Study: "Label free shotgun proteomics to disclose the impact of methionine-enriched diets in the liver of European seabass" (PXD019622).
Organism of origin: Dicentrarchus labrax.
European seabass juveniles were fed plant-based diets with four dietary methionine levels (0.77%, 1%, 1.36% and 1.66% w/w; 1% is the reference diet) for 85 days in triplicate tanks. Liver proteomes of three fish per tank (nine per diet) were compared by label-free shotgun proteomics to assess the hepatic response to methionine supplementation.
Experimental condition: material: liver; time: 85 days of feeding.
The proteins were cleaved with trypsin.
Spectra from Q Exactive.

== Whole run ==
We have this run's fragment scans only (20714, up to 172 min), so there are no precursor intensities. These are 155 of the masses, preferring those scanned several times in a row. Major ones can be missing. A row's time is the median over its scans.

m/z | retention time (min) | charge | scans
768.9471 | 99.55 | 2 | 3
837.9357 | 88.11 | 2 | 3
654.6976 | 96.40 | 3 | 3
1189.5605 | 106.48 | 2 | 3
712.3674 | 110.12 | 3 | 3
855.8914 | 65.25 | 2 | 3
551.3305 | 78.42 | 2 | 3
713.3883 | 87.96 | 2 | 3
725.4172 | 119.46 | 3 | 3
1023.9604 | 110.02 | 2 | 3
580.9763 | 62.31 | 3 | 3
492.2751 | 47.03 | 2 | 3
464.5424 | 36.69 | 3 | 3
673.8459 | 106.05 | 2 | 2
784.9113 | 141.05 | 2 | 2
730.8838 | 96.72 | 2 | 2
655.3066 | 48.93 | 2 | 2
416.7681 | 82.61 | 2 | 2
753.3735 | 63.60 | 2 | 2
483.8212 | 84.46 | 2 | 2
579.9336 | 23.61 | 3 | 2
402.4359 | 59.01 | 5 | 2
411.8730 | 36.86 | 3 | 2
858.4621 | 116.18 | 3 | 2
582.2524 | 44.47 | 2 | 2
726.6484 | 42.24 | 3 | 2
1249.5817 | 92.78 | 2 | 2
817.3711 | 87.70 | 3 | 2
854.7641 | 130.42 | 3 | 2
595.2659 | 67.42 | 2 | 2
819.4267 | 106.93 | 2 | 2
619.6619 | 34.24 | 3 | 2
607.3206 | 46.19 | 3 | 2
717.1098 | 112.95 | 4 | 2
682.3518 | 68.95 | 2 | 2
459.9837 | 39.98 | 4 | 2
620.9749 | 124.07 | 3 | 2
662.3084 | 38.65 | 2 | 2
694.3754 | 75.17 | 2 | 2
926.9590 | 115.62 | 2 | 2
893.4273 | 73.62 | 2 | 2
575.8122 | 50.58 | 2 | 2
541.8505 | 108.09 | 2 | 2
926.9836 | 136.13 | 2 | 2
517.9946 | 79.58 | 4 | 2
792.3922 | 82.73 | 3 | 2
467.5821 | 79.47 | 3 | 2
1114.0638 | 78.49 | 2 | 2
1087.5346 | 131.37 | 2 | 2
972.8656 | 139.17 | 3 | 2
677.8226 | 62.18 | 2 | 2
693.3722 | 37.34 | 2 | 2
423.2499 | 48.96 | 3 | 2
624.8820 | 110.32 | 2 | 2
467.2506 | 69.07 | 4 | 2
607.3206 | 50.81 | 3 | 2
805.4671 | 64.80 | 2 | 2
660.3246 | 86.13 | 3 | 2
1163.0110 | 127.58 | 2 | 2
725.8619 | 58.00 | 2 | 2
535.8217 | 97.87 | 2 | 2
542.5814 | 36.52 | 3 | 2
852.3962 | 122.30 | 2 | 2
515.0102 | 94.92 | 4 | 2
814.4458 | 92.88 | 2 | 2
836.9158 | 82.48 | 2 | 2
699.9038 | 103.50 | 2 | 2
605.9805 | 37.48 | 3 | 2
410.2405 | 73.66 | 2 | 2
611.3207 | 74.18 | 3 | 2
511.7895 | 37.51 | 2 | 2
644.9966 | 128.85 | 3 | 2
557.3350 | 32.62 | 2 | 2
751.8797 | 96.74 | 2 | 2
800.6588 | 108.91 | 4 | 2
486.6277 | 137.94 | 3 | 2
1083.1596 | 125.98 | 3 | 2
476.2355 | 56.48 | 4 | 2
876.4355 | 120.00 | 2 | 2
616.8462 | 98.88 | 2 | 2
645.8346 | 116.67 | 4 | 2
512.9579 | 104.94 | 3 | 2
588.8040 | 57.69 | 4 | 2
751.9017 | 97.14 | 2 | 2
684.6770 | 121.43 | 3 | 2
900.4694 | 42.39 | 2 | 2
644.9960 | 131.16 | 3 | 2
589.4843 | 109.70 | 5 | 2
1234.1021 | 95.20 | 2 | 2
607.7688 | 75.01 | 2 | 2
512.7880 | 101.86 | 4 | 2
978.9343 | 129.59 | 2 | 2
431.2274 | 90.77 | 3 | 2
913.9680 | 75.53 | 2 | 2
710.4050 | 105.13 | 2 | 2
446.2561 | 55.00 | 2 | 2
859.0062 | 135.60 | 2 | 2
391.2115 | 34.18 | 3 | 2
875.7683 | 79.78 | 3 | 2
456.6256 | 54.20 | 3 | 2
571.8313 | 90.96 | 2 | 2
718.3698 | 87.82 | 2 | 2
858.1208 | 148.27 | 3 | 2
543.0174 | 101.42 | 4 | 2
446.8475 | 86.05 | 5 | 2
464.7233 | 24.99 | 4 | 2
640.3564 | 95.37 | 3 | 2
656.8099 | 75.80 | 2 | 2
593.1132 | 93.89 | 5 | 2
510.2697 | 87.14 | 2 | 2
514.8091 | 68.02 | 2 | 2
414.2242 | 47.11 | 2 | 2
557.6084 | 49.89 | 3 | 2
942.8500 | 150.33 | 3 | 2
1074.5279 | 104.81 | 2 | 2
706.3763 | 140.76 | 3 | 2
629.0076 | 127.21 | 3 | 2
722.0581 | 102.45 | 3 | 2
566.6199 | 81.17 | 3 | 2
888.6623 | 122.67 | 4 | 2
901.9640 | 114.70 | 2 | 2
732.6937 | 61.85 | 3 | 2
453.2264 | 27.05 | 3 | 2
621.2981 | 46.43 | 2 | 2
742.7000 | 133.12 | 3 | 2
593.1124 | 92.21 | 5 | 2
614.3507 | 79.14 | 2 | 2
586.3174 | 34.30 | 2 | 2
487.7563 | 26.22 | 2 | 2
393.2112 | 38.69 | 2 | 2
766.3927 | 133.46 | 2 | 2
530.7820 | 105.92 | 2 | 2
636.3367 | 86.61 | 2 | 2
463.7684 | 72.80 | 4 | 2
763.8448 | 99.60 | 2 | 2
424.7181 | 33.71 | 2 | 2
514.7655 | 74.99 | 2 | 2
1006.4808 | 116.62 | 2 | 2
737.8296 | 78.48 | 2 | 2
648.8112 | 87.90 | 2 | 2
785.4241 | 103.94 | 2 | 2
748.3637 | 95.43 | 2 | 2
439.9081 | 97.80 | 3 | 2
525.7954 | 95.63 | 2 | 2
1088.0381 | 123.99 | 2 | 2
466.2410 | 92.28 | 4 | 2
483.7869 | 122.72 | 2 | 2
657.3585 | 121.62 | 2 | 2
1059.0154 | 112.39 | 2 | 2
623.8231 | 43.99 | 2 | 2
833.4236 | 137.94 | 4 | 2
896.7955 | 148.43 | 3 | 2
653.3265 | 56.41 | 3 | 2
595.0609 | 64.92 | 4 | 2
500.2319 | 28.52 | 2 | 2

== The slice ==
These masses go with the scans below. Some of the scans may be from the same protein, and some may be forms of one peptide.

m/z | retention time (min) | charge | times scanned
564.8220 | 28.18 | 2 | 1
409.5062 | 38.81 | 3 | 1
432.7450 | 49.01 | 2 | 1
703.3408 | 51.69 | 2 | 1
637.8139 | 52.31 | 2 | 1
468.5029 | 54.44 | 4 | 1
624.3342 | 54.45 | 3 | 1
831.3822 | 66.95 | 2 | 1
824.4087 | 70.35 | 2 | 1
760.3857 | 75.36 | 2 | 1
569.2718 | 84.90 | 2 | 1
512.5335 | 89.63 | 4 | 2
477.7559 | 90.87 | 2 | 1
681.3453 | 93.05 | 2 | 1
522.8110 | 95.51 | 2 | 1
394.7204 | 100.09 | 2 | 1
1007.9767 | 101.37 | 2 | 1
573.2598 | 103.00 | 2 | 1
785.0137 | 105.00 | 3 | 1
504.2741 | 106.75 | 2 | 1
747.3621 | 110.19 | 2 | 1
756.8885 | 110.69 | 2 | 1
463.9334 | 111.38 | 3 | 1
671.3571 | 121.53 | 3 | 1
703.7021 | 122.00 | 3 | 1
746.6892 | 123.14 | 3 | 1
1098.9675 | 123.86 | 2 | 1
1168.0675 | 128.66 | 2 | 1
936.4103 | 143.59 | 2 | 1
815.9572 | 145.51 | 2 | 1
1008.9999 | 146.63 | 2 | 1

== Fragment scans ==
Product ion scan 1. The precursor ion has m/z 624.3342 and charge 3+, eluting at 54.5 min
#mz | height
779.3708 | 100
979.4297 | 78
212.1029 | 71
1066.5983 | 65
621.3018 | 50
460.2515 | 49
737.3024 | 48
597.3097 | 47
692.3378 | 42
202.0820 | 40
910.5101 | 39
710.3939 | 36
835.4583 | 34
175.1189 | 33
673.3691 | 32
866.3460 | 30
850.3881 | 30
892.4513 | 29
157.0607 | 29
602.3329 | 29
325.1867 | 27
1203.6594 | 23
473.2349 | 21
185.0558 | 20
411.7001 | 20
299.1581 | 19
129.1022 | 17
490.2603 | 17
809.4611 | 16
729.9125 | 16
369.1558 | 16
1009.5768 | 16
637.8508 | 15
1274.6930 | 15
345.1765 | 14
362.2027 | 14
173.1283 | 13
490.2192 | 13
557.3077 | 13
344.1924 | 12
Peptide call: SNPNIAAHGVTVLHGLDR
ID confidence: 0.99
Other possibilities: none
Source protein: Hemoglobin beta embryonic-2 (LOC127373149, A0A1L6V011) (or a close relative)
Fragment matches: 175.1189 y1; 185.0558 b2-NH3; 202.0820 b2; 212.1029 int. NP; 299.1581 y5++; 325.1867 int. PNI; 460.2515 y4; 557.3077 y16+++; 602.3329 y11++; 637.8508 b13++; 673.3691 y13++; 710.3939 y6; 729.9125 y14++; 809.4611 y7; 835.4583 y16++; 910.5101 y8; 1009.5768 y9; 1066.5983 y10; 1203.6594 y11; 1274.6930 b13
Probable co-eluting peptide: LPC[+57.0215]HGGDLELSAMQQSK, 3+, precursor 624.30. Ions: 362.2027 y3; 490.2603 y4; 621.3018 y5; 692.3378 y6; 737.3024 b7; 779.3708 y7; 850.3881 b8; 892.4513 y8; 979.4297 b9

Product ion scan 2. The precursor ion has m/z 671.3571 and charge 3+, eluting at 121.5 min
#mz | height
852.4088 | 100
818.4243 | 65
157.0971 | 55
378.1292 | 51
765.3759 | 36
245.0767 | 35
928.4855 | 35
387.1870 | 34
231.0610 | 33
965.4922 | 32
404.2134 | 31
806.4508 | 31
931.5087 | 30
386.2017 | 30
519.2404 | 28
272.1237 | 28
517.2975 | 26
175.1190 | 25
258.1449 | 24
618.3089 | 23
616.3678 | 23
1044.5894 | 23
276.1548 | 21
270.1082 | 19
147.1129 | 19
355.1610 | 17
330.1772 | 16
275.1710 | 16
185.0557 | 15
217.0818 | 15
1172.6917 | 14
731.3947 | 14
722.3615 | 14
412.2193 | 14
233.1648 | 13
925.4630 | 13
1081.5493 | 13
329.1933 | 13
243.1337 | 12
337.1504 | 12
Peptide call: GVDEGPDGLKLISDVIQEK
ID confidence: 0.99
Other possibilities: none
Source protein: Glycerol-3-phosphate dehydrogenase [NAD(+)] (LOC127376786, A0A8C4IJD5)
Fragment matches: 147.1129 y1; 157.0971 b2; 217.0818 int. DE-CO; 245.0767 int. DE; 258.1449 y2-H2O; 270.1082 int. GPD; 272.1237 b3; 276.1548 y2; 386.2017 y3-H2O; 387.1870 y3-NH3; 404.2134 y3; 517.2975 y4; 616.3678 y5; 731.3947 y6; 806.4508 y15++; 818.4243 y7; 928.4855 y17++; 931.5087 y8; 1044.5894 y9; 1081.5493 b11; 1172.6917 y10
Probable co-eluting peptide: DDFLSFVDEQK, 2+, precursor 671.81. Ions: 231.0610 b2; 275.1710 y2; 378.1292 b3; 519.2404 y4; 618.3089 y5; 765.3759 y6; 852.4088 y7; 965.4922 y8

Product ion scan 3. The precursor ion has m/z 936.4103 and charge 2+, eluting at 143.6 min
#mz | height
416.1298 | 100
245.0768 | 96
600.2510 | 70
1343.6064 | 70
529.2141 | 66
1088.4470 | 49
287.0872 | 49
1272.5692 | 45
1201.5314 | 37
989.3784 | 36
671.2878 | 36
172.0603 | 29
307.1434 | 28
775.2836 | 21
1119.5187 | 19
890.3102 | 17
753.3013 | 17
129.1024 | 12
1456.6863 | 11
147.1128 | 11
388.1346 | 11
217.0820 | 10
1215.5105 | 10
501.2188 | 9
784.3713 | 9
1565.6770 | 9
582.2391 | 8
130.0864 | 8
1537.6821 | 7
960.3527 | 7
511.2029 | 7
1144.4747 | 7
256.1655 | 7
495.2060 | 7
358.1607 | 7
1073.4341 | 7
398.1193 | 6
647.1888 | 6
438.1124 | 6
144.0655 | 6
Peptide call: not identified

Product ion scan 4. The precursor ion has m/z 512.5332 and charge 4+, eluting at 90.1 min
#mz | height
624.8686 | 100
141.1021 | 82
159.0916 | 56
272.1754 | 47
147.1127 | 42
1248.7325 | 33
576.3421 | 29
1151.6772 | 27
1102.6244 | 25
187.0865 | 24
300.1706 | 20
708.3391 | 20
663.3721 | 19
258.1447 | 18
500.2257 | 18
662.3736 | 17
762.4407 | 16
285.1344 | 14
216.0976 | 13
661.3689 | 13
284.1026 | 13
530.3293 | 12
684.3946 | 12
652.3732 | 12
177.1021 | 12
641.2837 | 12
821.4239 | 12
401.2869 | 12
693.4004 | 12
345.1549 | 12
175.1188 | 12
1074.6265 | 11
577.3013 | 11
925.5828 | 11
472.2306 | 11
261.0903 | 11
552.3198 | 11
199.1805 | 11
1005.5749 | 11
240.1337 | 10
Peptide call: LWNTFHPPELVRPALEK
ID confidence: 0.90
Other possibilities: none
Source protein: NADP-dependent oxidoreductase domain-containing protein (A0A8C4FD51)
Fragment matches: 147.1127 y1; 159.0916 W immonium; 216.0976 int. NT; 258.1447 y2-H2O; 272.1754 a2; 285.1344 int. FH; 300.1706 b2; 500.2257 int. NTFH; 576.3421 y10++; 624.8686 y11++; 684.3946 y12-H2O++; 693.4004 y12++; 821.4239 b14-NH3++; 925.5828 y8; 1151.6772 y10; 1248.7325 y11

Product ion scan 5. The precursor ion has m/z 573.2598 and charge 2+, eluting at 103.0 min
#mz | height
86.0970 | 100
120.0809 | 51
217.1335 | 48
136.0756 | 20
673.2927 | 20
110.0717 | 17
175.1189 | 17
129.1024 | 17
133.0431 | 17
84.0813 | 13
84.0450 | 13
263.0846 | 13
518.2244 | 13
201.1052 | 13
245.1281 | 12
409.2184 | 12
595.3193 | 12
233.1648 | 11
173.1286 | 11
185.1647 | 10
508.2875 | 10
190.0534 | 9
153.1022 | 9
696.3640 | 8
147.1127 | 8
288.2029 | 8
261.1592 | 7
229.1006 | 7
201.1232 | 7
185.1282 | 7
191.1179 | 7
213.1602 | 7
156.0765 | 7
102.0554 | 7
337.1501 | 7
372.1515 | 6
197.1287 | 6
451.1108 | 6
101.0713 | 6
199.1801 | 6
Peptide call: no peptide assigned

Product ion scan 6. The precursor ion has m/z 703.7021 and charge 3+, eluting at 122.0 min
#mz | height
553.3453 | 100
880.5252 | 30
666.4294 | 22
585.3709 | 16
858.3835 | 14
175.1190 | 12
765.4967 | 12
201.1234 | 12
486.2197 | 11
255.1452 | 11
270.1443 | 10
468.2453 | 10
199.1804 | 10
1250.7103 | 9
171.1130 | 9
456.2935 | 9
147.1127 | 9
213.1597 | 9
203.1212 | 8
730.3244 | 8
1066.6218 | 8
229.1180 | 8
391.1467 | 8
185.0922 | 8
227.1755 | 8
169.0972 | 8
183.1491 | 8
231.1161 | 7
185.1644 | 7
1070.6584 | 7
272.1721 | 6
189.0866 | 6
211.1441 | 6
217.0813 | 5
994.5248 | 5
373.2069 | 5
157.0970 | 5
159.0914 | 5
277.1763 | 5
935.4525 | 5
Peptide call: no reliable match

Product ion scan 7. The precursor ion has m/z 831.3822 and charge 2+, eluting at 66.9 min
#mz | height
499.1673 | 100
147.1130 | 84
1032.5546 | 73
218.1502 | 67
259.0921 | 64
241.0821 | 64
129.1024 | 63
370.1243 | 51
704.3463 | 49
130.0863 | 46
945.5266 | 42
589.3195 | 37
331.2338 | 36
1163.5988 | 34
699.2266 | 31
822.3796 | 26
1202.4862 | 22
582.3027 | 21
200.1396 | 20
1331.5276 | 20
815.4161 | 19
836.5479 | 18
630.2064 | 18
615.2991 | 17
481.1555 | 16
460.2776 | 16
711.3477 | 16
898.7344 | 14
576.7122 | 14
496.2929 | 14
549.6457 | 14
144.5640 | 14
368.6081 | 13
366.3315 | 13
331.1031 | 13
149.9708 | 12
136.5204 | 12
Peptide call: [-17.0265]-QEEEMSLKDEELAK
ID confidence: 0.99
Other possibilities: none
Source protein: Myosin heavy chain 11 (myh11a, A0A8C4HPL7)
Fragment matches: 129.1024 y1-H2O; 130.0863 y1-NH3; 147.1130 y1; 200.1396 y2-H2O; 218.1502 y2; 241.0821 b2; 259.0921 int. EE; 331.2338 y3; 370.1243 b3; 460.2776 y4; 481.1555 b4-H2O; 499.1673 b4; 582.3027 y10++; 589.3195 y5; 630.2064 b5; 699.2266 b6-H2O; 704.3463 y6; 711.3477 y12++; 815.4161 y7-NH3; 822.3796 prec-H2O++; 945.5266 y8; 1032.5546 y9; 1163.5988 y10; 1202.4862 b10; 1331.5276 b11

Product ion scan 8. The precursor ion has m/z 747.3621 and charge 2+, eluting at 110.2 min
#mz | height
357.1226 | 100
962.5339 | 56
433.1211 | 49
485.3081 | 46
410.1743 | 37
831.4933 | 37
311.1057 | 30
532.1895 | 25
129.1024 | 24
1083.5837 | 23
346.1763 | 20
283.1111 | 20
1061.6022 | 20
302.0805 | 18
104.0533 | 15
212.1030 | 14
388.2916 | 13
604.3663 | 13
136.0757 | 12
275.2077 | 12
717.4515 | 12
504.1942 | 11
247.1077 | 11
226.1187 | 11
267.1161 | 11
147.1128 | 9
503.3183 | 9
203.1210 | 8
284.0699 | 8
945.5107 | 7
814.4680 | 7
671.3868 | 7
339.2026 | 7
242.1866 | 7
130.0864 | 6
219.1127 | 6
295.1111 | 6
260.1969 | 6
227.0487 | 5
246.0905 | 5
Peptide call: EDSAEMNIVTEKK
ID confidence: 0.60
Other possibilities: EDSAMENIVTEKK (prob. 0.15)
These differ by one swap of neighbours.
Fragment matches (best match): 104.0533 M immonium; 129.1024 y1-H2O; 130.0864 y1-NH3; 147.1128 y1; 275.2077 y2; 504.1942 a5; 532.1895 b5; 604.3663 y5; 717.4515 y6; 814.4680 y7-NH3; 831.4933 y7; 945.5107 y8-NH3; 962.5339 y8

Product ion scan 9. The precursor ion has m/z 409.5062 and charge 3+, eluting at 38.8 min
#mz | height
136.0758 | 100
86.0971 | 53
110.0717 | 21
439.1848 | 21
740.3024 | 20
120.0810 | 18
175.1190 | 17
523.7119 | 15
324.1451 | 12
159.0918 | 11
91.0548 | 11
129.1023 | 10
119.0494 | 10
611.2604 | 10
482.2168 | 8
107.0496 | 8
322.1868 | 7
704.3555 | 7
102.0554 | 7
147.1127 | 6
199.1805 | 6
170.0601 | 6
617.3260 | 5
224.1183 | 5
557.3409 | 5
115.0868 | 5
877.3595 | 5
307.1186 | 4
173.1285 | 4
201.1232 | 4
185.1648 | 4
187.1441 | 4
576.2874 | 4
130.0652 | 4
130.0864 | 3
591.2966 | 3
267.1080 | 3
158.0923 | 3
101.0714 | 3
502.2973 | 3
Peptide call: YWHEEC[+57.0215]FR
ID confidence: 0.99
Other possibilities: none
Source protein: Four and a half LIM domains protein 1 (LOC127364302, A0A8P4JZM0)
Fragment matches: 102.0554 E immonium; 110.0717 H immonium; 120.0810 F immonium; 136.0758 Y immonium; 158.0923 y1-NH3; 159.0918 W immonium; 175.1190 y1; 267.1080 int. HE; 322.1868 y2; 324.1451 int. WH; 439.1848 y6++; 482.2168 y3; 523.7119 y7-NH3++; 611.2604 y4; 740.3024 y5; 877.3595 y6

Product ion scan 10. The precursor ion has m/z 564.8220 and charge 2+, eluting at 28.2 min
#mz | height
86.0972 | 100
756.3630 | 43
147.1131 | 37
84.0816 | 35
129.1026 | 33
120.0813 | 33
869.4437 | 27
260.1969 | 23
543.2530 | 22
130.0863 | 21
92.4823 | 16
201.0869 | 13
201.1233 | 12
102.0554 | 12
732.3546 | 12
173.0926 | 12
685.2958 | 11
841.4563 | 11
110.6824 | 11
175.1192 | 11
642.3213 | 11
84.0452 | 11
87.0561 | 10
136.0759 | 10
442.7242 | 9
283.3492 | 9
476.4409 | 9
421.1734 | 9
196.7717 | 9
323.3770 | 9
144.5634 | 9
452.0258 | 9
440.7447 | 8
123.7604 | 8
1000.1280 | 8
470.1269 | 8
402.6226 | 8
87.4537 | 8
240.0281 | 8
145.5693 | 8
Peptide call: REQEVNLLK
ID confidence: 0.99
Other possibilities: none
Source protein: Myosin heavy chain 11 (myh11a, A0A8C4HPL7)
Fragment matches: 84.0452 E-H2O immonium; 84.0816 K-NH3 immonium; 86.0972 L/I immonium; 87.0561 N immonium; 102.0554 E immonium; 129.1026 y1-H2O; 130.0863 y1-NH3; 147.1131 y1; 260.1969 y2; 543.2530 b4; 642.3213 b5; 756.3630 b6; 841.4563 a7; 869.4437 b7

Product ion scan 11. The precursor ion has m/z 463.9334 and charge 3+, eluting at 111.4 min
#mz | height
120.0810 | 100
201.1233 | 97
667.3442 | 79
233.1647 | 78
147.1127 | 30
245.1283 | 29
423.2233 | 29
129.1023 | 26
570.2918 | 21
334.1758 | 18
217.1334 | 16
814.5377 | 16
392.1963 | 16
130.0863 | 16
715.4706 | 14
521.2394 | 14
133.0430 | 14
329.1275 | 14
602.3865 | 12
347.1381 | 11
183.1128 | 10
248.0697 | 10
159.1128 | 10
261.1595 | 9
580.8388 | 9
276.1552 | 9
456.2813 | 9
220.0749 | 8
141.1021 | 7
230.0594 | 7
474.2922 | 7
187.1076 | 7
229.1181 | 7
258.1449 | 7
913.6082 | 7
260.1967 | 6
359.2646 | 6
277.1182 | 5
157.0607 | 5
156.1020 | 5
Peptide call: not identified

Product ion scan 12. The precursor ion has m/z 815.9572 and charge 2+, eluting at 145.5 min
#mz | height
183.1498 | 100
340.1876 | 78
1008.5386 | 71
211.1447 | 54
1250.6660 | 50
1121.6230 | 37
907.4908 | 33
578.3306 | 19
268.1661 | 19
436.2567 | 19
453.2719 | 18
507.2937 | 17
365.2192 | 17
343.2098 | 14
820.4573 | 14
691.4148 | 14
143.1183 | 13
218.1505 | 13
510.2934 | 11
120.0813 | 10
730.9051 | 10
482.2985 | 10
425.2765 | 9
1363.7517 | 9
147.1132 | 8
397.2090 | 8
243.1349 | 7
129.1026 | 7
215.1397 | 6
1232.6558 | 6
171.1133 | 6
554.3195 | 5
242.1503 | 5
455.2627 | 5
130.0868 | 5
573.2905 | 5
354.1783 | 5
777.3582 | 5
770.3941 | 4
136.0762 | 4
Peptide call: GLPIEITSEIAAAFAK
ID confidence: 0.99
Other possibilities: none
Source protein: Si:ch73-334d15.1 (LOC127373457, A0A8C4ET90)
Fragment matches: 120.0813 F immonium; 129.1026 y1-H2O; 130.0868 y1-NH3; 143.1183 a2; 147.1132 y1; 171.1133 b2; 183.1498 int. LP-CO; 211.1447 int. LP; 215.1397 int. IT; 218.1505 y2; 243.1349 int. IE; 268.1661 b3; 340.1876 int. PIE; 365.2192 y3; 436.2567 y4; 453.2719 int. LPIE; 482.2985 a5; 507.2937 y5; 510.2934 b5; 554.3195 int. PIEIT; 578.3306 y6; 691.4148 y7; 730.9051 y14++; 820.4573 y8; 907.4908 y9; 1008.5386 y10; 1121.6230 y11; 1232.6558 y12-H2O; 1250.6660 y12; 1363.7517 y13

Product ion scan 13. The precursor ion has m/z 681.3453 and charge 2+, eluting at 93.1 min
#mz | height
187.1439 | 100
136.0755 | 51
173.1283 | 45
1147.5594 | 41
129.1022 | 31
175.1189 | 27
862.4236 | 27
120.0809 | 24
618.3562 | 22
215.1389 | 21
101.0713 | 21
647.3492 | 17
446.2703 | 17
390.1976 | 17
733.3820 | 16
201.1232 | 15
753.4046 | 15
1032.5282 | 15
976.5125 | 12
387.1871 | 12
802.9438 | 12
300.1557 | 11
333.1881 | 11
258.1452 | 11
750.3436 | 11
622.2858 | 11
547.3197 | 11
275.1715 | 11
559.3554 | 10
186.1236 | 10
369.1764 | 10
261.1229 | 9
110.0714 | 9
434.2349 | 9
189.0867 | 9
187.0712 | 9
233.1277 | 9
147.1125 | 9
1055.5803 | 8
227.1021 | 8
Peptide call: TIDGLEDALTSAR
ID confidence: 0.90
Other possibilities: none
Source protein: Tropomyosin alpha-3 chain (LOC127372349, A0A8P4G915)
Fragment matches: 175.1189 y1; 187.0712 int. DA; 187.1439 a2; 189.0867 int. TS; 215.1389 b2; 300.1557 int. GLE; 333.1881 y3; 369.1764 b4-H2O; 387.1871 b4; 434.2349 y4; 547.3197 y5; 618.3562 y6; 733.3820 y7; 862.4236 y8; 1032.5282 y10; 1147.5594 y11

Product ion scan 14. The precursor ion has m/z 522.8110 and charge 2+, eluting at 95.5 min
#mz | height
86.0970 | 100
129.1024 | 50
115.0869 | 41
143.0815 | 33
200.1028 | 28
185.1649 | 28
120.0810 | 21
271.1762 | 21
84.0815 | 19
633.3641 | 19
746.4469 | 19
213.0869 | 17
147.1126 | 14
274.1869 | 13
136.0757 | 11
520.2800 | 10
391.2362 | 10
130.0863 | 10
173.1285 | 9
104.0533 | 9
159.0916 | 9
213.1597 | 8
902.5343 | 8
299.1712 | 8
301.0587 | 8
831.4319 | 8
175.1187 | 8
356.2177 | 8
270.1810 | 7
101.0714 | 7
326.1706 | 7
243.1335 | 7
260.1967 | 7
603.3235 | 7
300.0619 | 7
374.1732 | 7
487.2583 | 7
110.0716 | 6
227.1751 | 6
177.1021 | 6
Peptide call: AAGVILEMIK
ID confidence: 0.99
Other possibilities: none
Source protein: RuvB-like helicase (ruvbl2, A0A8C4E2H6)
Fragment matches: 84.0815 K-NH3 immonium; 86.0970 L/I immonium; 104.0533 M immonium; 115.0869 a2; 129.1024 y1-H2O; 130.0863 y1-NH3; 143.0815 b2; 147.1126 y1; 185.1649 int. VI-CO; 200.1028 b3; 213.1597 int. VI; 227.1751 int. IL; 243.1335 int. LE; 260.1967 y2; 270.1810 int. GVI; 271.1762 a4; 299.1712 b4; 356.2177 int. ILE; 374.1732 int. LEM; 391.2362 y3; 487.2583 int. ILEM; 520.2800 y4; 633.3641 y5; 746.4469 y6; 902.5343 y8

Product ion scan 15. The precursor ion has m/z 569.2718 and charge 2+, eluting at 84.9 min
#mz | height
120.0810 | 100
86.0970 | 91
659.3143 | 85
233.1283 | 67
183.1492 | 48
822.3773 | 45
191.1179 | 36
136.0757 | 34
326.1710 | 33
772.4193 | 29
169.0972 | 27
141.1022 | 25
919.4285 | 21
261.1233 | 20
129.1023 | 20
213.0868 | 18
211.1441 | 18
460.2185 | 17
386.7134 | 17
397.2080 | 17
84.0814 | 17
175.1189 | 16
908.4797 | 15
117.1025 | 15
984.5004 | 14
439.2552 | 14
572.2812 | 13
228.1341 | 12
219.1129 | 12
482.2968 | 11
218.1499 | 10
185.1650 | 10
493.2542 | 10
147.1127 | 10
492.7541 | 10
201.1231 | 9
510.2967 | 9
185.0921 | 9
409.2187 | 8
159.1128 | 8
Peptide call: FAPYSYFSR
ID confidence: 0.99
Other possibilities: none
Source protein: Oxysterol-binding protein (LOC127379171, A0A8C4EDV9)
Fragment matches: 120.0810 F immonium; 136.0757 Y immonium; 175.1189 y1; 191.1179 a2; 219.1129 b2; 409.2187 y3; 460.2185 y7++; 572.2812 y4; 659.3143 y5; 822.3773 y6; 919.4285 y7

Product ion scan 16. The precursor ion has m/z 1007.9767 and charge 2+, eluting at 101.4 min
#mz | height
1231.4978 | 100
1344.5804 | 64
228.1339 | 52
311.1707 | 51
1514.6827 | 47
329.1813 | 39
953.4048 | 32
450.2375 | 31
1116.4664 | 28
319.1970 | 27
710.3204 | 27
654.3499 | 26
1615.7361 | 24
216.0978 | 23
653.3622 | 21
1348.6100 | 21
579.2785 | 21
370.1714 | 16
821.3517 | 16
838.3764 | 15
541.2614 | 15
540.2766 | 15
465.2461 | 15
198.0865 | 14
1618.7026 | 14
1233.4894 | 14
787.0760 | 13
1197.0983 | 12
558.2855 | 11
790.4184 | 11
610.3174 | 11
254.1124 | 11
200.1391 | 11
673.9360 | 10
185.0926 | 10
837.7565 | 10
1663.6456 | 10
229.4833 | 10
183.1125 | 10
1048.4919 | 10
Peptide call: LNTATGLIDYDQMEMTAK
ID confidence: 0.99
Other possibilities: none
Source protein: Serine hydroxymethyltransferase (SHMT2, E6ZF77)
Fragment matches: 198.0865 int. NT-H2O; 200.1391 a2; 216.0978 int. NT; 228.1339 b2; 311.1707 b3-H2O; 319.1970 y3; 329.1813 b3; 450.2375 y4; 540.2766 b6-H2O; 541.2614 b6-NH3; 558.2855 b6; 579.2785 y5; 653.3622 b7-H2O; 654.3499 b7-NH3; 710.3204 y6; 821.3517 y7-NH3; 838.3764 y7; 953.4048 y8; 1116.4664 y9; 1231.4978 y10; 1344.5804 y11; 1514.6827 y13; 1615.7361 y14

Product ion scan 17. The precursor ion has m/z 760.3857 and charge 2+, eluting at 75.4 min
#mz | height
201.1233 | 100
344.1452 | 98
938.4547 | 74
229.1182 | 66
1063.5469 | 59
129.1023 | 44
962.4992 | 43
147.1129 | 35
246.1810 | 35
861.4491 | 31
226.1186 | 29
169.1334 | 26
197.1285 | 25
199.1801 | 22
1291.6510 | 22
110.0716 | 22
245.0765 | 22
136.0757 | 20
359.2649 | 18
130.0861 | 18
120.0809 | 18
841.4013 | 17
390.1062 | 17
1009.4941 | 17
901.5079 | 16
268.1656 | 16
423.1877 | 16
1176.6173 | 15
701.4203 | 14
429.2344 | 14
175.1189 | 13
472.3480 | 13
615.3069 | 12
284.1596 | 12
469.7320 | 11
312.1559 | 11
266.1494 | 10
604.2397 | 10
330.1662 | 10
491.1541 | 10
Peptide call: VEDLTTC[+57.0215]NDLIVK
ID confidence: 0.99
Other possibilities: none
Source protein: a variant or close relative of Oxysterol-binding protein (LOC127379171, A0A8C4EDV9)
Fragment matches: 129.1023 y1-H2O; 130.0861 y1-NH3; 147.1129 y1; 201.1233 a2; 229.1182 b2; 245.0765 int. ED; 246.1810 y2; 312.1559 int. DLT-H2O; 330.1662 int. DLT; 344.1452 b3; 359.2649 y3; 390.1062 int. C[+57.0215]ND; 472.3480 y4; 491.1541 int. TC[+57.0215]ND; 701.4203 y6; 861.4491 y7; 962.4992 y8; 1063.5469 y9; 1176.6173 y10; 1291.6510 y11

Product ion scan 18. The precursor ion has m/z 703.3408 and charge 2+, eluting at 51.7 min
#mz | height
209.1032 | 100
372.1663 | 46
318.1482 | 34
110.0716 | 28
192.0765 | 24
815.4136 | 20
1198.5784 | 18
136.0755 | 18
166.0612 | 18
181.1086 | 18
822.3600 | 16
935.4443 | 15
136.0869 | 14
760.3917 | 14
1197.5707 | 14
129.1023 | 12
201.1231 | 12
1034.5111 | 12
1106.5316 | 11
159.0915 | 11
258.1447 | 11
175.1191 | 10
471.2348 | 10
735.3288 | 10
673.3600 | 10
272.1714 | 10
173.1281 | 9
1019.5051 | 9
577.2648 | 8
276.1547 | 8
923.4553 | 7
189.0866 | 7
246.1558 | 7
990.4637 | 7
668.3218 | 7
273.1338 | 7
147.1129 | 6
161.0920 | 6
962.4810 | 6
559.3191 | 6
Peptide call: AHYVLSGTWDEK
ID confidence: 0.99
Other possibilities: none
Source protein: Oxysterol-binding protein (LOC127379171, A0A8C4EDV9)
Fragment matches: 110.0716 H immonium; 129.1023 y1-H2O; 136.0755 Y immonium; 147.1129 y1; 159.0915 W immonium; 173.1281 int. LS-CO; 181.1086 a2; 201.1231 int. LS; 209.1032 b2; 258.1447 y2-H2O; 276.1547 y2; 372.1663 b3; 471.2348 b4; 577.2648 y4; 735.3288 y6; 822.3600 y7; 935.4443 y8; 1034.5111 y9; 1197.5707 y10; 1198.5784 y10 13C

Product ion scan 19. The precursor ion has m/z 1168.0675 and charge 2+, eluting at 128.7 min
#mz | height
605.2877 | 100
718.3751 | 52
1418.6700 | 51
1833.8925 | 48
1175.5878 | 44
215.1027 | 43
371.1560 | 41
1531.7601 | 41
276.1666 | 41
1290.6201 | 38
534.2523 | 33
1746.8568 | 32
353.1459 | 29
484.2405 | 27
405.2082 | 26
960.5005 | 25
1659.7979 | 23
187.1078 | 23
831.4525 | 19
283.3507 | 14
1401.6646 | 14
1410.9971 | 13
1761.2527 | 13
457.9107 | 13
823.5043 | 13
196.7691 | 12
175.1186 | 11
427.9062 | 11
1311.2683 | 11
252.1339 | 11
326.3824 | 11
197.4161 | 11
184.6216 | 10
Peptide call: DVSSLSSQLQDSQELLAEETR
ID confidence: 0.99
Other possibilities: none
Source protein: Myosin heavy chain 11 (myh11a, A0A8C4HPL7)
Fragment matches: 175.1186 y1; 187.1078 a2; 215.1027 b2; 276.1666 y2; 371.1560 b4-H2O; 405.2082 y3; 484.2405 b5-H2O; 534.2523 y4; 605.2877 y5; 718.3751 y6; 831.4525 y7; 960.5005 y8; 1175.5878 y10; 1290.6201 y11; 1401.6646 y12-NH3; 1418.6700 y12; 1531.7601 y13; 1659.7979 y14; 1746.8568 y15; 1833.8925 y16

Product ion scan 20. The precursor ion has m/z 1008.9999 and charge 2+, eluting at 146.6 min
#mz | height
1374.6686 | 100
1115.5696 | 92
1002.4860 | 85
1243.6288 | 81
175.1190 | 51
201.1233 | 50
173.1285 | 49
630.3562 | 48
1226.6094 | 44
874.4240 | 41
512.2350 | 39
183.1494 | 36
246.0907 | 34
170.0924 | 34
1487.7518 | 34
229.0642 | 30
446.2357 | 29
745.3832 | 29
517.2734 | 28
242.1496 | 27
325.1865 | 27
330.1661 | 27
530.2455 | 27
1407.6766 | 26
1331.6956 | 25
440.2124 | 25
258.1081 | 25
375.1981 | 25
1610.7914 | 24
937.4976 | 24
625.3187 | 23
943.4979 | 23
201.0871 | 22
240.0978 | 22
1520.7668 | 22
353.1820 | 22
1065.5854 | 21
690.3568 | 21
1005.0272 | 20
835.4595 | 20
Peptide call: SLEAELMQLQEDLAAAER
ID confidence: 0.99
Other possibilities: none
Source protein: Myosin heavy chain 11 (myh11a, A0A8C4HPL7)
Fragment matches: 173.1285 a2; 175.1190 y1; 201.0871 int. EA; 201.1233 b2; 240.0978 int. QE-H2O; 242.1496 int. QL; 258.1081 int. QE; 330.1661 b3; 375.1981 y3; 446.2357 y4; 512.2350 b5-H2O; 517.2734 y5; 530.2455 b5; 625.3187 b6-H2O; 630.3562 y6; 745.3832 y7; 874.4240 y8; 1002.4860 y9; 1115.5696 y10; 1226.6094 y11-NH3; 1243.6288 y11; 1374.6686 y12; 1487.7518 y13

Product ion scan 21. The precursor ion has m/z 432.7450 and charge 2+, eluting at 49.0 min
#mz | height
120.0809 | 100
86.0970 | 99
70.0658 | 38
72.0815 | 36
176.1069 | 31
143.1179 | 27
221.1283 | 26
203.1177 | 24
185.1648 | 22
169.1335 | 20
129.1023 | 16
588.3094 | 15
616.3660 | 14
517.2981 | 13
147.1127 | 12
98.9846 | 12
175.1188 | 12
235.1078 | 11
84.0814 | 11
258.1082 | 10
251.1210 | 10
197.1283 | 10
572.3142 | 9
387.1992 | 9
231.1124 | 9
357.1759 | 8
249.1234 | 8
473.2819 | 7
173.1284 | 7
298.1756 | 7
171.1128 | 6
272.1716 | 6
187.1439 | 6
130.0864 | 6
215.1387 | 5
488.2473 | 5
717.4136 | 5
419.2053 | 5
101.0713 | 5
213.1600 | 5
Peptide call: FTVGEAIK
ID confidence: 0.99
Other possibilities: none
Source protein: AAA+ ATPase domain-containing protein (atad3, A0A8P4FW10)
Fragment matches: 72.0815 V immonium; 84.0814 K-NH3 immonium; 86.0970 L/I immonium; 120.0809 F immonium; 129.1023 y1-H2O; 130.0864 y1-NH3; 147.1127 y1; 221.1283 a2; 231.1124 b2-H2O; 249.1234 b2; 258.1082 int. GEA; 357.1759 int. VGEA; 387.1992 b4-H2O; 517.2981 y5; 616.3660 y6; 717.4136 y7

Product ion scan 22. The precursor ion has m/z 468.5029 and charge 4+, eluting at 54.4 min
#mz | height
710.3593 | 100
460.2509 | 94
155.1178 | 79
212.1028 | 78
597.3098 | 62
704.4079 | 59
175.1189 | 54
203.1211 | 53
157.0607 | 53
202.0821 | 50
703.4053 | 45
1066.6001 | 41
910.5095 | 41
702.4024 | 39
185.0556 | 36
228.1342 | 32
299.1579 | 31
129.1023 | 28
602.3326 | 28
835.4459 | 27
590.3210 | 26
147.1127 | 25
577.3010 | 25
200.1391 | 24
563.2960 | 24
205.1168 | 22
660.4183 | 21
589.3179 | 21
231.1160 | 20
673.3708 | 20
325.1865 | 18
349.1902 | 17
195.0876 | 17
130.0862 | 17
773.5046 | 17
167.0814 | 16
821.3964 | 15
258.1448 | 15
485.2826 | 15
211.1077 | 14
Same neutral mass as scan 1, at another charge and at about the same time. Recurring here: scan 1's b2, y1, y4, y5++, y8, y10, y11++ and y13++.
Peptide call: SNPNIAAHGVTVLHGLDR
ID confidence: 0.99
Other possibilities: none
Source protein: Hemoglobin beta embryonic-2 (LOC127373149, A0A1L6V011) (or a close relative)
Fragment matches: 175.1189 y1; 185.0556 b2-NH3; 202.0821 b2; 258.1448 int. GVT; 299.1579 y5++; 325.1865 int. PNI; 460.2509 y4; 602.3326 y11++; 673.3708 y13++; 910.5095 y8; 1066.6001 y10

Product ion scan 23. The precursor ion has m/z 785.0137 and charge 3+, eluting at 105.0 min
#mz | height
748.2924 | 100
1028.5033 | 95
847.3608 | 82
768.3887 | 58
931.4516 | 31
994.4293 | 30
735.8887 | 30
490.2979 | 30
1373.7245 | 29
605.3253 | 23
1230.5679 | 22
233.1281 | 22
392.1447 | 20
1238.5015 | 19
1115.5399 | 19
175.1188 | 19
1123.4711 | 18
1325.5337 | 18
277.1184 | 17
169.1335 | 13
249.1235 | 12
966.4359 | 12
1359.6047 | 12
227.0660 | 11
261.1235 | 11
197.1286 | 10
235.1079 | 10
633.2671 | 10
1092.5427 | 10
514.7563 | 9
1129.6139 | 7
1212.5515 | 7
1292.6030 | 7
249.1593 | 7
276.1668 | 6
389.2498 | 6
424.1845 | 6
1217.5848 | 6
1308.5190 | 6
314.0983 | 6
Peptide call: RMDTEDVFEDSPYYDTLTR
ID confidence: 0.99
Other possibilities: none
Source protein: Prominin 1 b (A0A8C4I9I1)
Fragment matches: 175.1188 y1; 233.1281 int. PY-CO; 249.1235 int. FE-CO; 261.1235 int. PY; 276.1668 y2; 277.1184 int. FE; 389.2498 y3; 392.1447 int. FED; 424.1845 b7++; 490.2979 y4; 514.7563 y8++; 605.3253 y5; 633.2671 b5; 748.2924 b6; 768.3887 y6; 847.3608 b7; 931.4516 y7; 966.4359 a8; 994.4293 b8; 1028.5033 y8; 1115.5399 y9; 1123.4711 b9; 1212.5515 y10-H2O; 1230.5679 y10; 1238.5015 b10; 1325.5337 b11; 1359.6047 y11

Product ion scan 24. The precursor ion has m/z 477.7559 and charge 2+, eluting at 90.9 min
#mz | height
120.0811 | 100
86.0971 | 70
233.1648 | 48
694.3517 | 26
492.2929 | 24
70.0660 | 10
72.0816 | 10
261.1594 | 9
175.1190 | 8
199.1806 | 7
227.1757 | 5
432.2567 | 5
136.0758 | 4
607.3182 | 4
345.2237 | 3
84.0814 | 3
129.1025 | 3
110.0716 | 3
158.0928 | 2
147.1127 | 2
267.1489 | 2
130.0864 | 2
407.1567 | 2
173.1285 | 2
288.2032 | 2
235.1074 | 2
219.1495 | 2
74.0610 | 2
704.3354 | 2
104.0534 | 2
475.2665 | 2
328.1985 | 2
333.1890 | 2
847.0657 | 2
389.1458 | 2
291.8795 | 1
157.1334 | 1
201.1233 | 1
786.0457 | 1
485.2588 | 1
Peptide call: FLSDFGIR
ID confidence: 0.99
Other possibilities: none
Source protein: SUMO-activating enzyme subunit 2 (uba2, A0A8C4DKP7)
Fragment matches: 86.0971 L/I immonium; 120.0811 F immonium; 158.0928 y1-NH3; 173.1285 int. LS-CO; 175.1190 y1; 201.1233 int. LS; 233.1648 a2; 261.1594 b2; 288.2032 y2; 328.1985 y3-NH3; 345.2237 y3; 407.1567 int. SDFG; 475.2665 y4-NH3; 492.2929 y4; 607.3182 y5; 694.3517 y6

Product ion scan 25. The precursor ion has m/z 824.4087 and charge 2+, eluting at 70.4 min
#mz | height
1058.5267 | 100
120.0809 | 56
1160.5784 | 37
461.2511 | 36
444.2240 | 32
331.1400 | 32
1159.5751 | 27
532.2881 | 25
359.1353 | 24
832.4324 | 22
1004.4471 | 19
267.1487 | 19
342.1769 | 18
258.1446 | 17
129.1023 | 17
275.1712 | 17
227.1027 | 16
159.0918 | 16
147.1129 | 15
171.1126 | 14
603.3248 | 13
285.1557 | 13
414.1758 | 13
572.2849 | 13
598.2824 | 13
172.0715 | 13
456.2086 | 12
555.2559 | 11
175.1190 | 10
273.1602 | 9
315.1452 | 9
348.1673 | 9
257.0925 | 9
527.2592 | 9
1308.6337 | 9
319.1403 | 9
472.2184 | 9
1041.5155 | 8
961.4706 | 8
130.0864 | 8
Peptide call: LGNGFTPETQAAWQK
ID confidence: 0.99
Other possibilities: none
Source protein: Hemoglobin beta embryonic-2 (LOC127373149, A0A1L6V011) (or a close relative)
Fragment matches: 120.0809 F immonium; 129.1023 y1-H2O; 130.0864 y1-NH3; 147.1129 y1; 159.0918 W immonium; 171.1126 b2; 172.0715 int. GN; 227.1027 int. PE; 258.1446 y2-NH3; 267.1487 b3-H2O; 275.1712 y2; 285.1557 b3; 315.1452 int. WQ; 319.1403 int. NGF; 342.1769 b4; 444.2240 y3-NH3; 456.2086 int. PETQ; 461.2511 y3; 472.2184 b5-NH3; 532.2881 y4; 572.2849 b6-H2O; 598.2824 int. PETQAA; 603.3248 y5; 832.4324 y7; 961.4706 y8; 1058.5267 y9; 1159.5751 y10; 1160.5784 y10 13C

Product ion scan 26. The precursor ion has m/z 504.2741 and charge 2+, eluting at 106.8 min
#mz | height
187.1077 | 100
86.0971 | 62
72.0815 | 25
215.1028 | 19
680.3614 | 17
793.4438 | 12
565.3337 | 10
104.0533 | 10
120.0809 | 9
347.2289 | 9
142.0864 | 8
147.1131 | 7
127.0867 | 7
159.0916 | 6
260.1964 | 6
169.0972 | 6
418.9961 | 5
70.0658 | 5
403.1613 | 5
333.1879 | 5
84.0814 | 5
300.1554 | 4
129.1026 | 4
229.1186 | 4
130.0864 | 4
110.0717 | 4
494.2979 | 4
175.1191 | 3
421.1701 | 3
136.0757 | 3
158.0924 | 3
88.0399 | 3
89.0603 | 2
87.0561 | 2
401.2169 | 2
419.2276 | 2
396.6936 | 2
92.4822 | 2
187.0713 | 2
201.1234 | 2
Peptide call: DVIDAFSLK
ID confidence: 0.99
Other possibilities: none
Source protein: C2H2-type domain-containing protein (si:ch211-198a12.6, A0A8P4G6D4)
Fragment matches: 72.0815 V immonium; 84.0814 K-NH3 immonium; 86.0971 L/I immonium; 88.0399 a1; 120.0809 F immonium; 129.1026 y1-H2O; 130.0864 y1-NH3; 147.1131 y1; 187.0713 int. DA; 187.1077 a2; 201.1234 int. SL; 215.1028 b2; 229.1186 int. ID; 260.1964 y2; 300.1554 int. IDA; 347.2289 y3; 419.2276 int. AFSL; 421.1701 int. DAFS; 494.2979 y4; 565.3337 y5; 680.3614 y6; 793.4438 y7

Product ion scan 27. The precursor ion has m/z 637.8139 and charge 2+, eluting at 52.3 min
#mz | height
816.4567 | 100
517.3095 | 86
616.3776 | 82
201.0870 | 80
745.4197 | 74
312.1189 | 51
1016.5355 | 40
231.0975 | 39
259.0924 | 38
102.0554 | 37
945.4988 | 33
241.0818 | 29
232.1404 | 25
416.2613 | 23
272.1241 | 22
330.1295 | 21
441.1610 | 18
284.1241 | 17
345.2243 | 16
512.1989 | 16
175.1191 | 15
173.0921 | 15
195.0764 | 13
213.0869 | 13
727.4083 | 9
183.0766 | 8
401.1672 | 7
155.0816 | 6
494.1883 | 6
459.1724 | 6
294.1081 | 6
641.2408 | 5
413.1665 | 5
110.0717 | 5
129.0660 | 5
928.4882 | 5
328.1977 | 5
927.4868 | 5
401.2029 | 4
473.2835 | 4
Peptide call: EEAEAEVTALGR
ID confidence: 0.99
Other possibilities: none
Source protein: Tropomyosin alpha-3 chain (LOC127372349, A0A8P4G915)
Fragment matches: 102.0554 a1; 155.0816 int. TA-H2O; 173.0921 int. TA; 175.1191 y1; 183.0766 int. EA-H2O; 201.0870 int. EA; 231.0975 a2; 232.1404 y2; 241.0818 b2-H2O; 259.0924 b2; 272.1241 int. AEA; 312.1189 b3-H2O; 328.1977 y3-NH3; 330.1295 b3; 345.2243 y3; 401.1672 int. EAEA; 401.2029 int. AEVT; 416.2613 y4; 441.1610 b4-H2O; 459.1724 b4; 512.1989 b5-H2O; 517.3095 y5; 616.3776 y6; 641.2408 b6-H2O; 727.4083 y7-H2O; 745.4197 y7; 816.4567 y8; 927.4868 y9-H2O; 928.4882 y9-H2O 13C; 945.4988 y9; 1016.5355 y10

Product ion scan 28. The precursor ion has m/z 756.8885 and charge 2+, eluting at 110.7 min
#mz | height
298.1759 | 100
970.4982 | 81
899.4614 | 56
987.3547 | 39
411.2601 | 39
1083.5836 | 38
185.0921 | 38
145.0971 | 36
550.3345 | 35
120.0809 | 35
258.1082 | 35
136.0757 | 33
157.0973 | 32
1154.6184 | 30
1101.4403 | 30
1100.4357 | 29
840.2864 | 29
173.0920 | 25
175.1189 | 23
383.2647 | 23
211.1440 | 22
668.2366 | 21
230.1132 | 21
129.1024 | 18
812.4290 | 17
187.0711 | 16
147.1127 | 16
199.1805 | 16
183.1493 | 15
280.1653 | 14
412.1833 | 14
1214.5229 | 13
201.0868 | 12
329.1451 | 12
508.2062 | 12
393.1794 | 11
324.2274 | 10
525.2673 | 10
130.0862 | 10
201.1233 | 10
Peptide call: TAGEALASFDYIVR
ID confidence: 0.99
Other possibilities: none
Source protein: Prostaglandin E synthase 2 (ptgesl, A0A8P4KF70)
Fragment matches: 120.0809 F immonium; 136.0757 Y immonium; 145.0971 a2; 173.0920 b2; 175.1189 y1; 187.0711 int. GE; 201.0868 int. EA; 230.1132 b3; 258.1082 int. AGE; 329.1451 int. AGEA; 412.1833 b5-H2O; 525.2673 b6-H2O; 550.3345 y4; 812.4290 y6; 899.4614 y7; 970.4982 y8; 1083.5836 y9; 1154.6184 y10
Probable co-eluting peptide: SPLIIFGDC[+57.0215]DMDK, 2+, precursor 755.85. Ions: 147.1127 y1; 185.0921 b2; 298.1759 b3; 393.1794 y3; 411.2601 b4; 508.2062 y4; 668.2366 y5; 840.2864 y7; 987.3547 y8; 1100.4357 y9

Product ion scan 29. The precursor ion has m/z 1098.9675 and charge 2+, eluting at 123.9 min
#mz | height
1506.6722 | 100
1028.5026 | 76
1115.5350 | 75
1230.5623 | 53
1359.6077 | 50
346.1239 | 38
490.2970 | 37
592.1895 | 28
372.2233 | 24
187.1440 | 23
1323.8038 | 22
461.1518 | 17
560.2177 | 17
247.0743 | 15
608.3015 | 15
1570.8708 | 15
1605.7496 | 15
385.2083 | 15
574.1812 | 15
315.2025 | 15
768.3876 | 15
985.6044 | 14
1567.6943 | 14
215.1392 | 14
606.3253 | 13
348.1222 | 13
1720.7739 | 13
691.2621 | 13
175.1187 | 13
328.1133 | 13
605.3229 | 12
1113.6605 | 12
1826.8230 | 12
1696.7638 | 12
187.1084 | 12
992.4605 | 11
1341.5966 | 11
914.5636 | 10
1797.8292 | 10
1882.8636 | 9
Compared with scan 23, this peptide measures about 156.10 Da lighter. The peaks in common include scan 23's y1, y4, y5, y6, y8, y9, y10 and y11. Moved by the same mass: that scan's b6 to 592.1895 (b5 here), b7 to 691.2621 (b6 here).
Peptide call: MDTEDVFEDSPYYDTLTR
ID confidence: 0.99
Other possibilities: none
Source protein: Prominin 1 b (A0A8C4I9I1)
Fragment matches: 175.1187 y1; 187.1440 int. TL-CO; 215.1392 int. TL; 247.0743 b2; 328.1133 int. DTE-H2O; 346.1239 int. DTE; 348.1222 b3; 372.2233 y3-NH3; 461.1518 int. DTED; 490.2970 y4; 574.1812 b5-H2O; 592.1895 b5; 605.3229 y5; 691.2621 b6; 768.3876 y6; 1028.5026 y8; 1115.5350 y9; 1230.5623 y10; 1341.5966 y11-H2O; 1359.6077 y11; 1506.6722 y12; 1605.7496 y13; 1720.7739 y14

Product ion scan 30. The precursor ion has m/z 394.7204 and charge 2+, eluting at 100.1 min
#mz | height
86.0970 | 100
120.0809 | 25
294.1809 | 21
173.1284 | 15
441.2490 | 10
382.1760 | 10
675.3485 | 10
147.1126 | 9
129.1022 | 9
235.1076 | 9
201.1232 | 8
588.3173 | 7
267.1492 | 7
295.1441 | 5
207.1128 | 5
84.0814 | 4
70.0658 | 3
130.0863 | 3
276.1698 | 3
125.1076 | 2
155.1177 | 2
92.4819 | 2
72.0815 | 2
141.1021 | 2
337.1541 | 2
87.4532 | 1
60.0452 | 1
Peptide call: ISSAPWK
ID confidence: 0.35
Other possibilities: none
Source protein: Unc-13 homolog D (UNC13D, A0A8C4ILE4), if the peptide is right
Fragment matches: 60.0452 S immonium; 70.0658 P immonium; 84.0814 K-NH3 immonium; 86.0970 L/I immonium; 129.1022 y1-H2O; 130.0863 y1-NH3; 147.1126 y1; 173.1284 a2; 201.1232 b2; 588.3173 y5; 675.3485 y6

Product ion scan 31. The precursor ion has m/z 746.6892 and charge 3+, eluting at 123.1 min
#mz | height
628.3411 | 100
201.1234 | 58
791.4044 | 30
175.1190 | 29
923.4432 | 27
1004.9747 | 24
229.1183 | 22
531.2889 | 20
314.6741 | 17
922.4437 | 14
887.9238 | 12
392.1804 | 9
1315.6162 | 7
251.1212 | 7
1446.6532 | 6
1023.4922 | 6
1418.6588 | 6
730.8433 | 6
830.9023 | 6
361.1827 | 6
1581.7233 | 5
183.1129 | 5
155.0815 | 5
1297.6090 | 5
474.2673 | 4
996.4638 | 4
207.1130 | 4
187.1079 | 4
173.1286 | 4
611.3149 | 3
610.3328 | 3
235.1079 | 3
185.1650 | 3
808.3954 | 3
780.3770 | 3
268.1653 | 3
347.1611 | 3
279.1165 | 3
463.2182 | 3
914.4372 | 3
Peptide call: no reliable match

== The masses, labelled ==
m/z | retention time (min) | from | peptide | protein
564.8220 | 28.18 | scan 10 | REQEVNLLK | myh11a
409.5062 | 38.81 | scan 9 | YWHEEC[+57.0215]FR | Four and a half LIM domains protein 1 (A0A8P4JZM0)
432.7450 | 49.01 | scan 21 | FTVGEAIK | atad3
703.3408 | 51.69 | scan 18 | AHYVLSGTWDEK | Oxysterol-binding protein (A0A8C4EDV9)
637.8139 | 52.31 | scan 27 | EEAEAEVTALGR | Tropomyosin alpha-3 chain (A0A8P4G915)
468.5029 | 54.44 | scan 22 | SNPNIAAHGVTVLHGLDR | Hemoglobin beta embryonic-2 (A0A1L6V011) (or a close relative)
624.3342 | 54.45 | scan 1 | SNPNIAAHGVTVLHGLDR | Hemoglobin beta embryonic-2 (A0A1L6V011) (or a close relative)
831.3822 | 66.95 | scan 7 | [-17.0265]-QEEEMSLKDEELAK | myh11a
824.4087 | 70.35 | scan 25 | LGNGFTPETQAAWQK | Hemoglobin beta embryonic-2 (A0A1L6V011) (or a close relative)
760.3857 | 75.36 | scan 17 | VEDLTTC[+57.0215]NDLIVK | a variant or close relative of Oxysterol-binding protein (A0A8C4EDV9)
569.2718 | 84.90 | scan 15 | FAPYSYFSR | Oxysterol-binding protein (A0A8C4EDV9)
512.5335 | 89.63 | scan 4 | LWNTFHPPELVRPALEK | NADP-dependent oxidoreductase domain-containing protein (A0A8C4FD51)
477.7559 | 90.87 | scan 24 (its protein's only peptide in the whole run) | FLSDFGIR | uba2 (rests on one peptide)
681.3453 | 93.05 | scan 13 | TIDGLEDALTSAR | Tropomyosin alpha-3 chain (A0A8P4G915)
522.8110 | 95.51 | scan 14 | AAGVILEMIK | ruvbl2
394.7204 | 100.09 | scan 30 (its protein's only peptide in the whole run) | ISSAPWK (only a guess) | UNC13D, if the peptide is right (rests on one peptide)
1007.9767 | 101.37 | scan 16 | LNTATGLIDYDQMEMTAK | SHMT2
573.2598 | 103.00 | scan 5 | unlabelled | -
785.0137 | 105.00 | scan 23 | RMDTEDVFEDSPYYDTLTR | Prominin 1 b (A0A8C4I9I1)
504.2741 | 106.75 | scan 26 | DVIDAFSLK | si:ch211-198a12.6
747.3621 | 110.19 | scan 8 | EDSAEMNIVTEKK (uncertain) | -
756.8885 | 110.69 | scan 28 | TAGEALASFDYIVR | ptgesl
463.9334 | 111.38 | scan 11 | unlabelled | -
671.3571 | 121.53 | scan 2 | GVDEGPDGLKLISDVIQEK | Glycerol-3-phosphate dehydrogenase [NAD(+)] (A0A8C4IJD5)
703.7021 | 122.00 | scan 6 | unlabelled | -
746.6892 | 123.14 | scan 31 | unlabelled | -
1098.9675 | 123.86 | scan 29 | MDTEDVFEDSPYYDTLTR | Prominin 1 b (A0A8C4I9I1)
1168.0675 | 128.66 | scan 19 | DVSSLSSQLQDSQELLAEETR | myh11a
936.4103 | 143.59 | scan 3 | unlabelled | -
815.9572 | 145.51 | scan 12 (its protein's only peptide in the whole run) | GLPIEITSEIAAAFAK | Si:ch73-334d15.1 (A0A8C4ET90) (rests on one peptide)
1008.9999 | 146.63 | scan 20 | SLEAELMQLQEDLAAAER | myh11a

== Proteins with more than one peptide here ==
- Scans 1, 22 and 25: 2 peptides of Hemoglobin beta embryonic-2 (LOC127373149, A0A1L6V011). These scans cover residues 57-74 and 119-133 of its 147 residues.
- Scans 7, 10, 19 and 20: 4 peptides of Myosin heavy chain 11 (myh11a, A0A8C4HPL7). These scans cover residues 857-870, 1179-1187, 1316-1336 and 1691-1708 of its 1943 residues.
- Scans 13 and 27: 2 peptides of Tropomyosin alpha-3 chain (LOC127372349, A0A8P4G915). These scans cover residues 44-55 and 217-229 of its 249 residues.
- Scans 15, 17 and 18: 3 peptides of Oxysterol-binding protein (LOC127379171, A0A8C4EDV9) or of its close relatives.
- Scans 23 and 29: 2 peptides of Prominin 1 b (A0A8C4I9I1). These scans cover residues 840-858 of its 870 residues.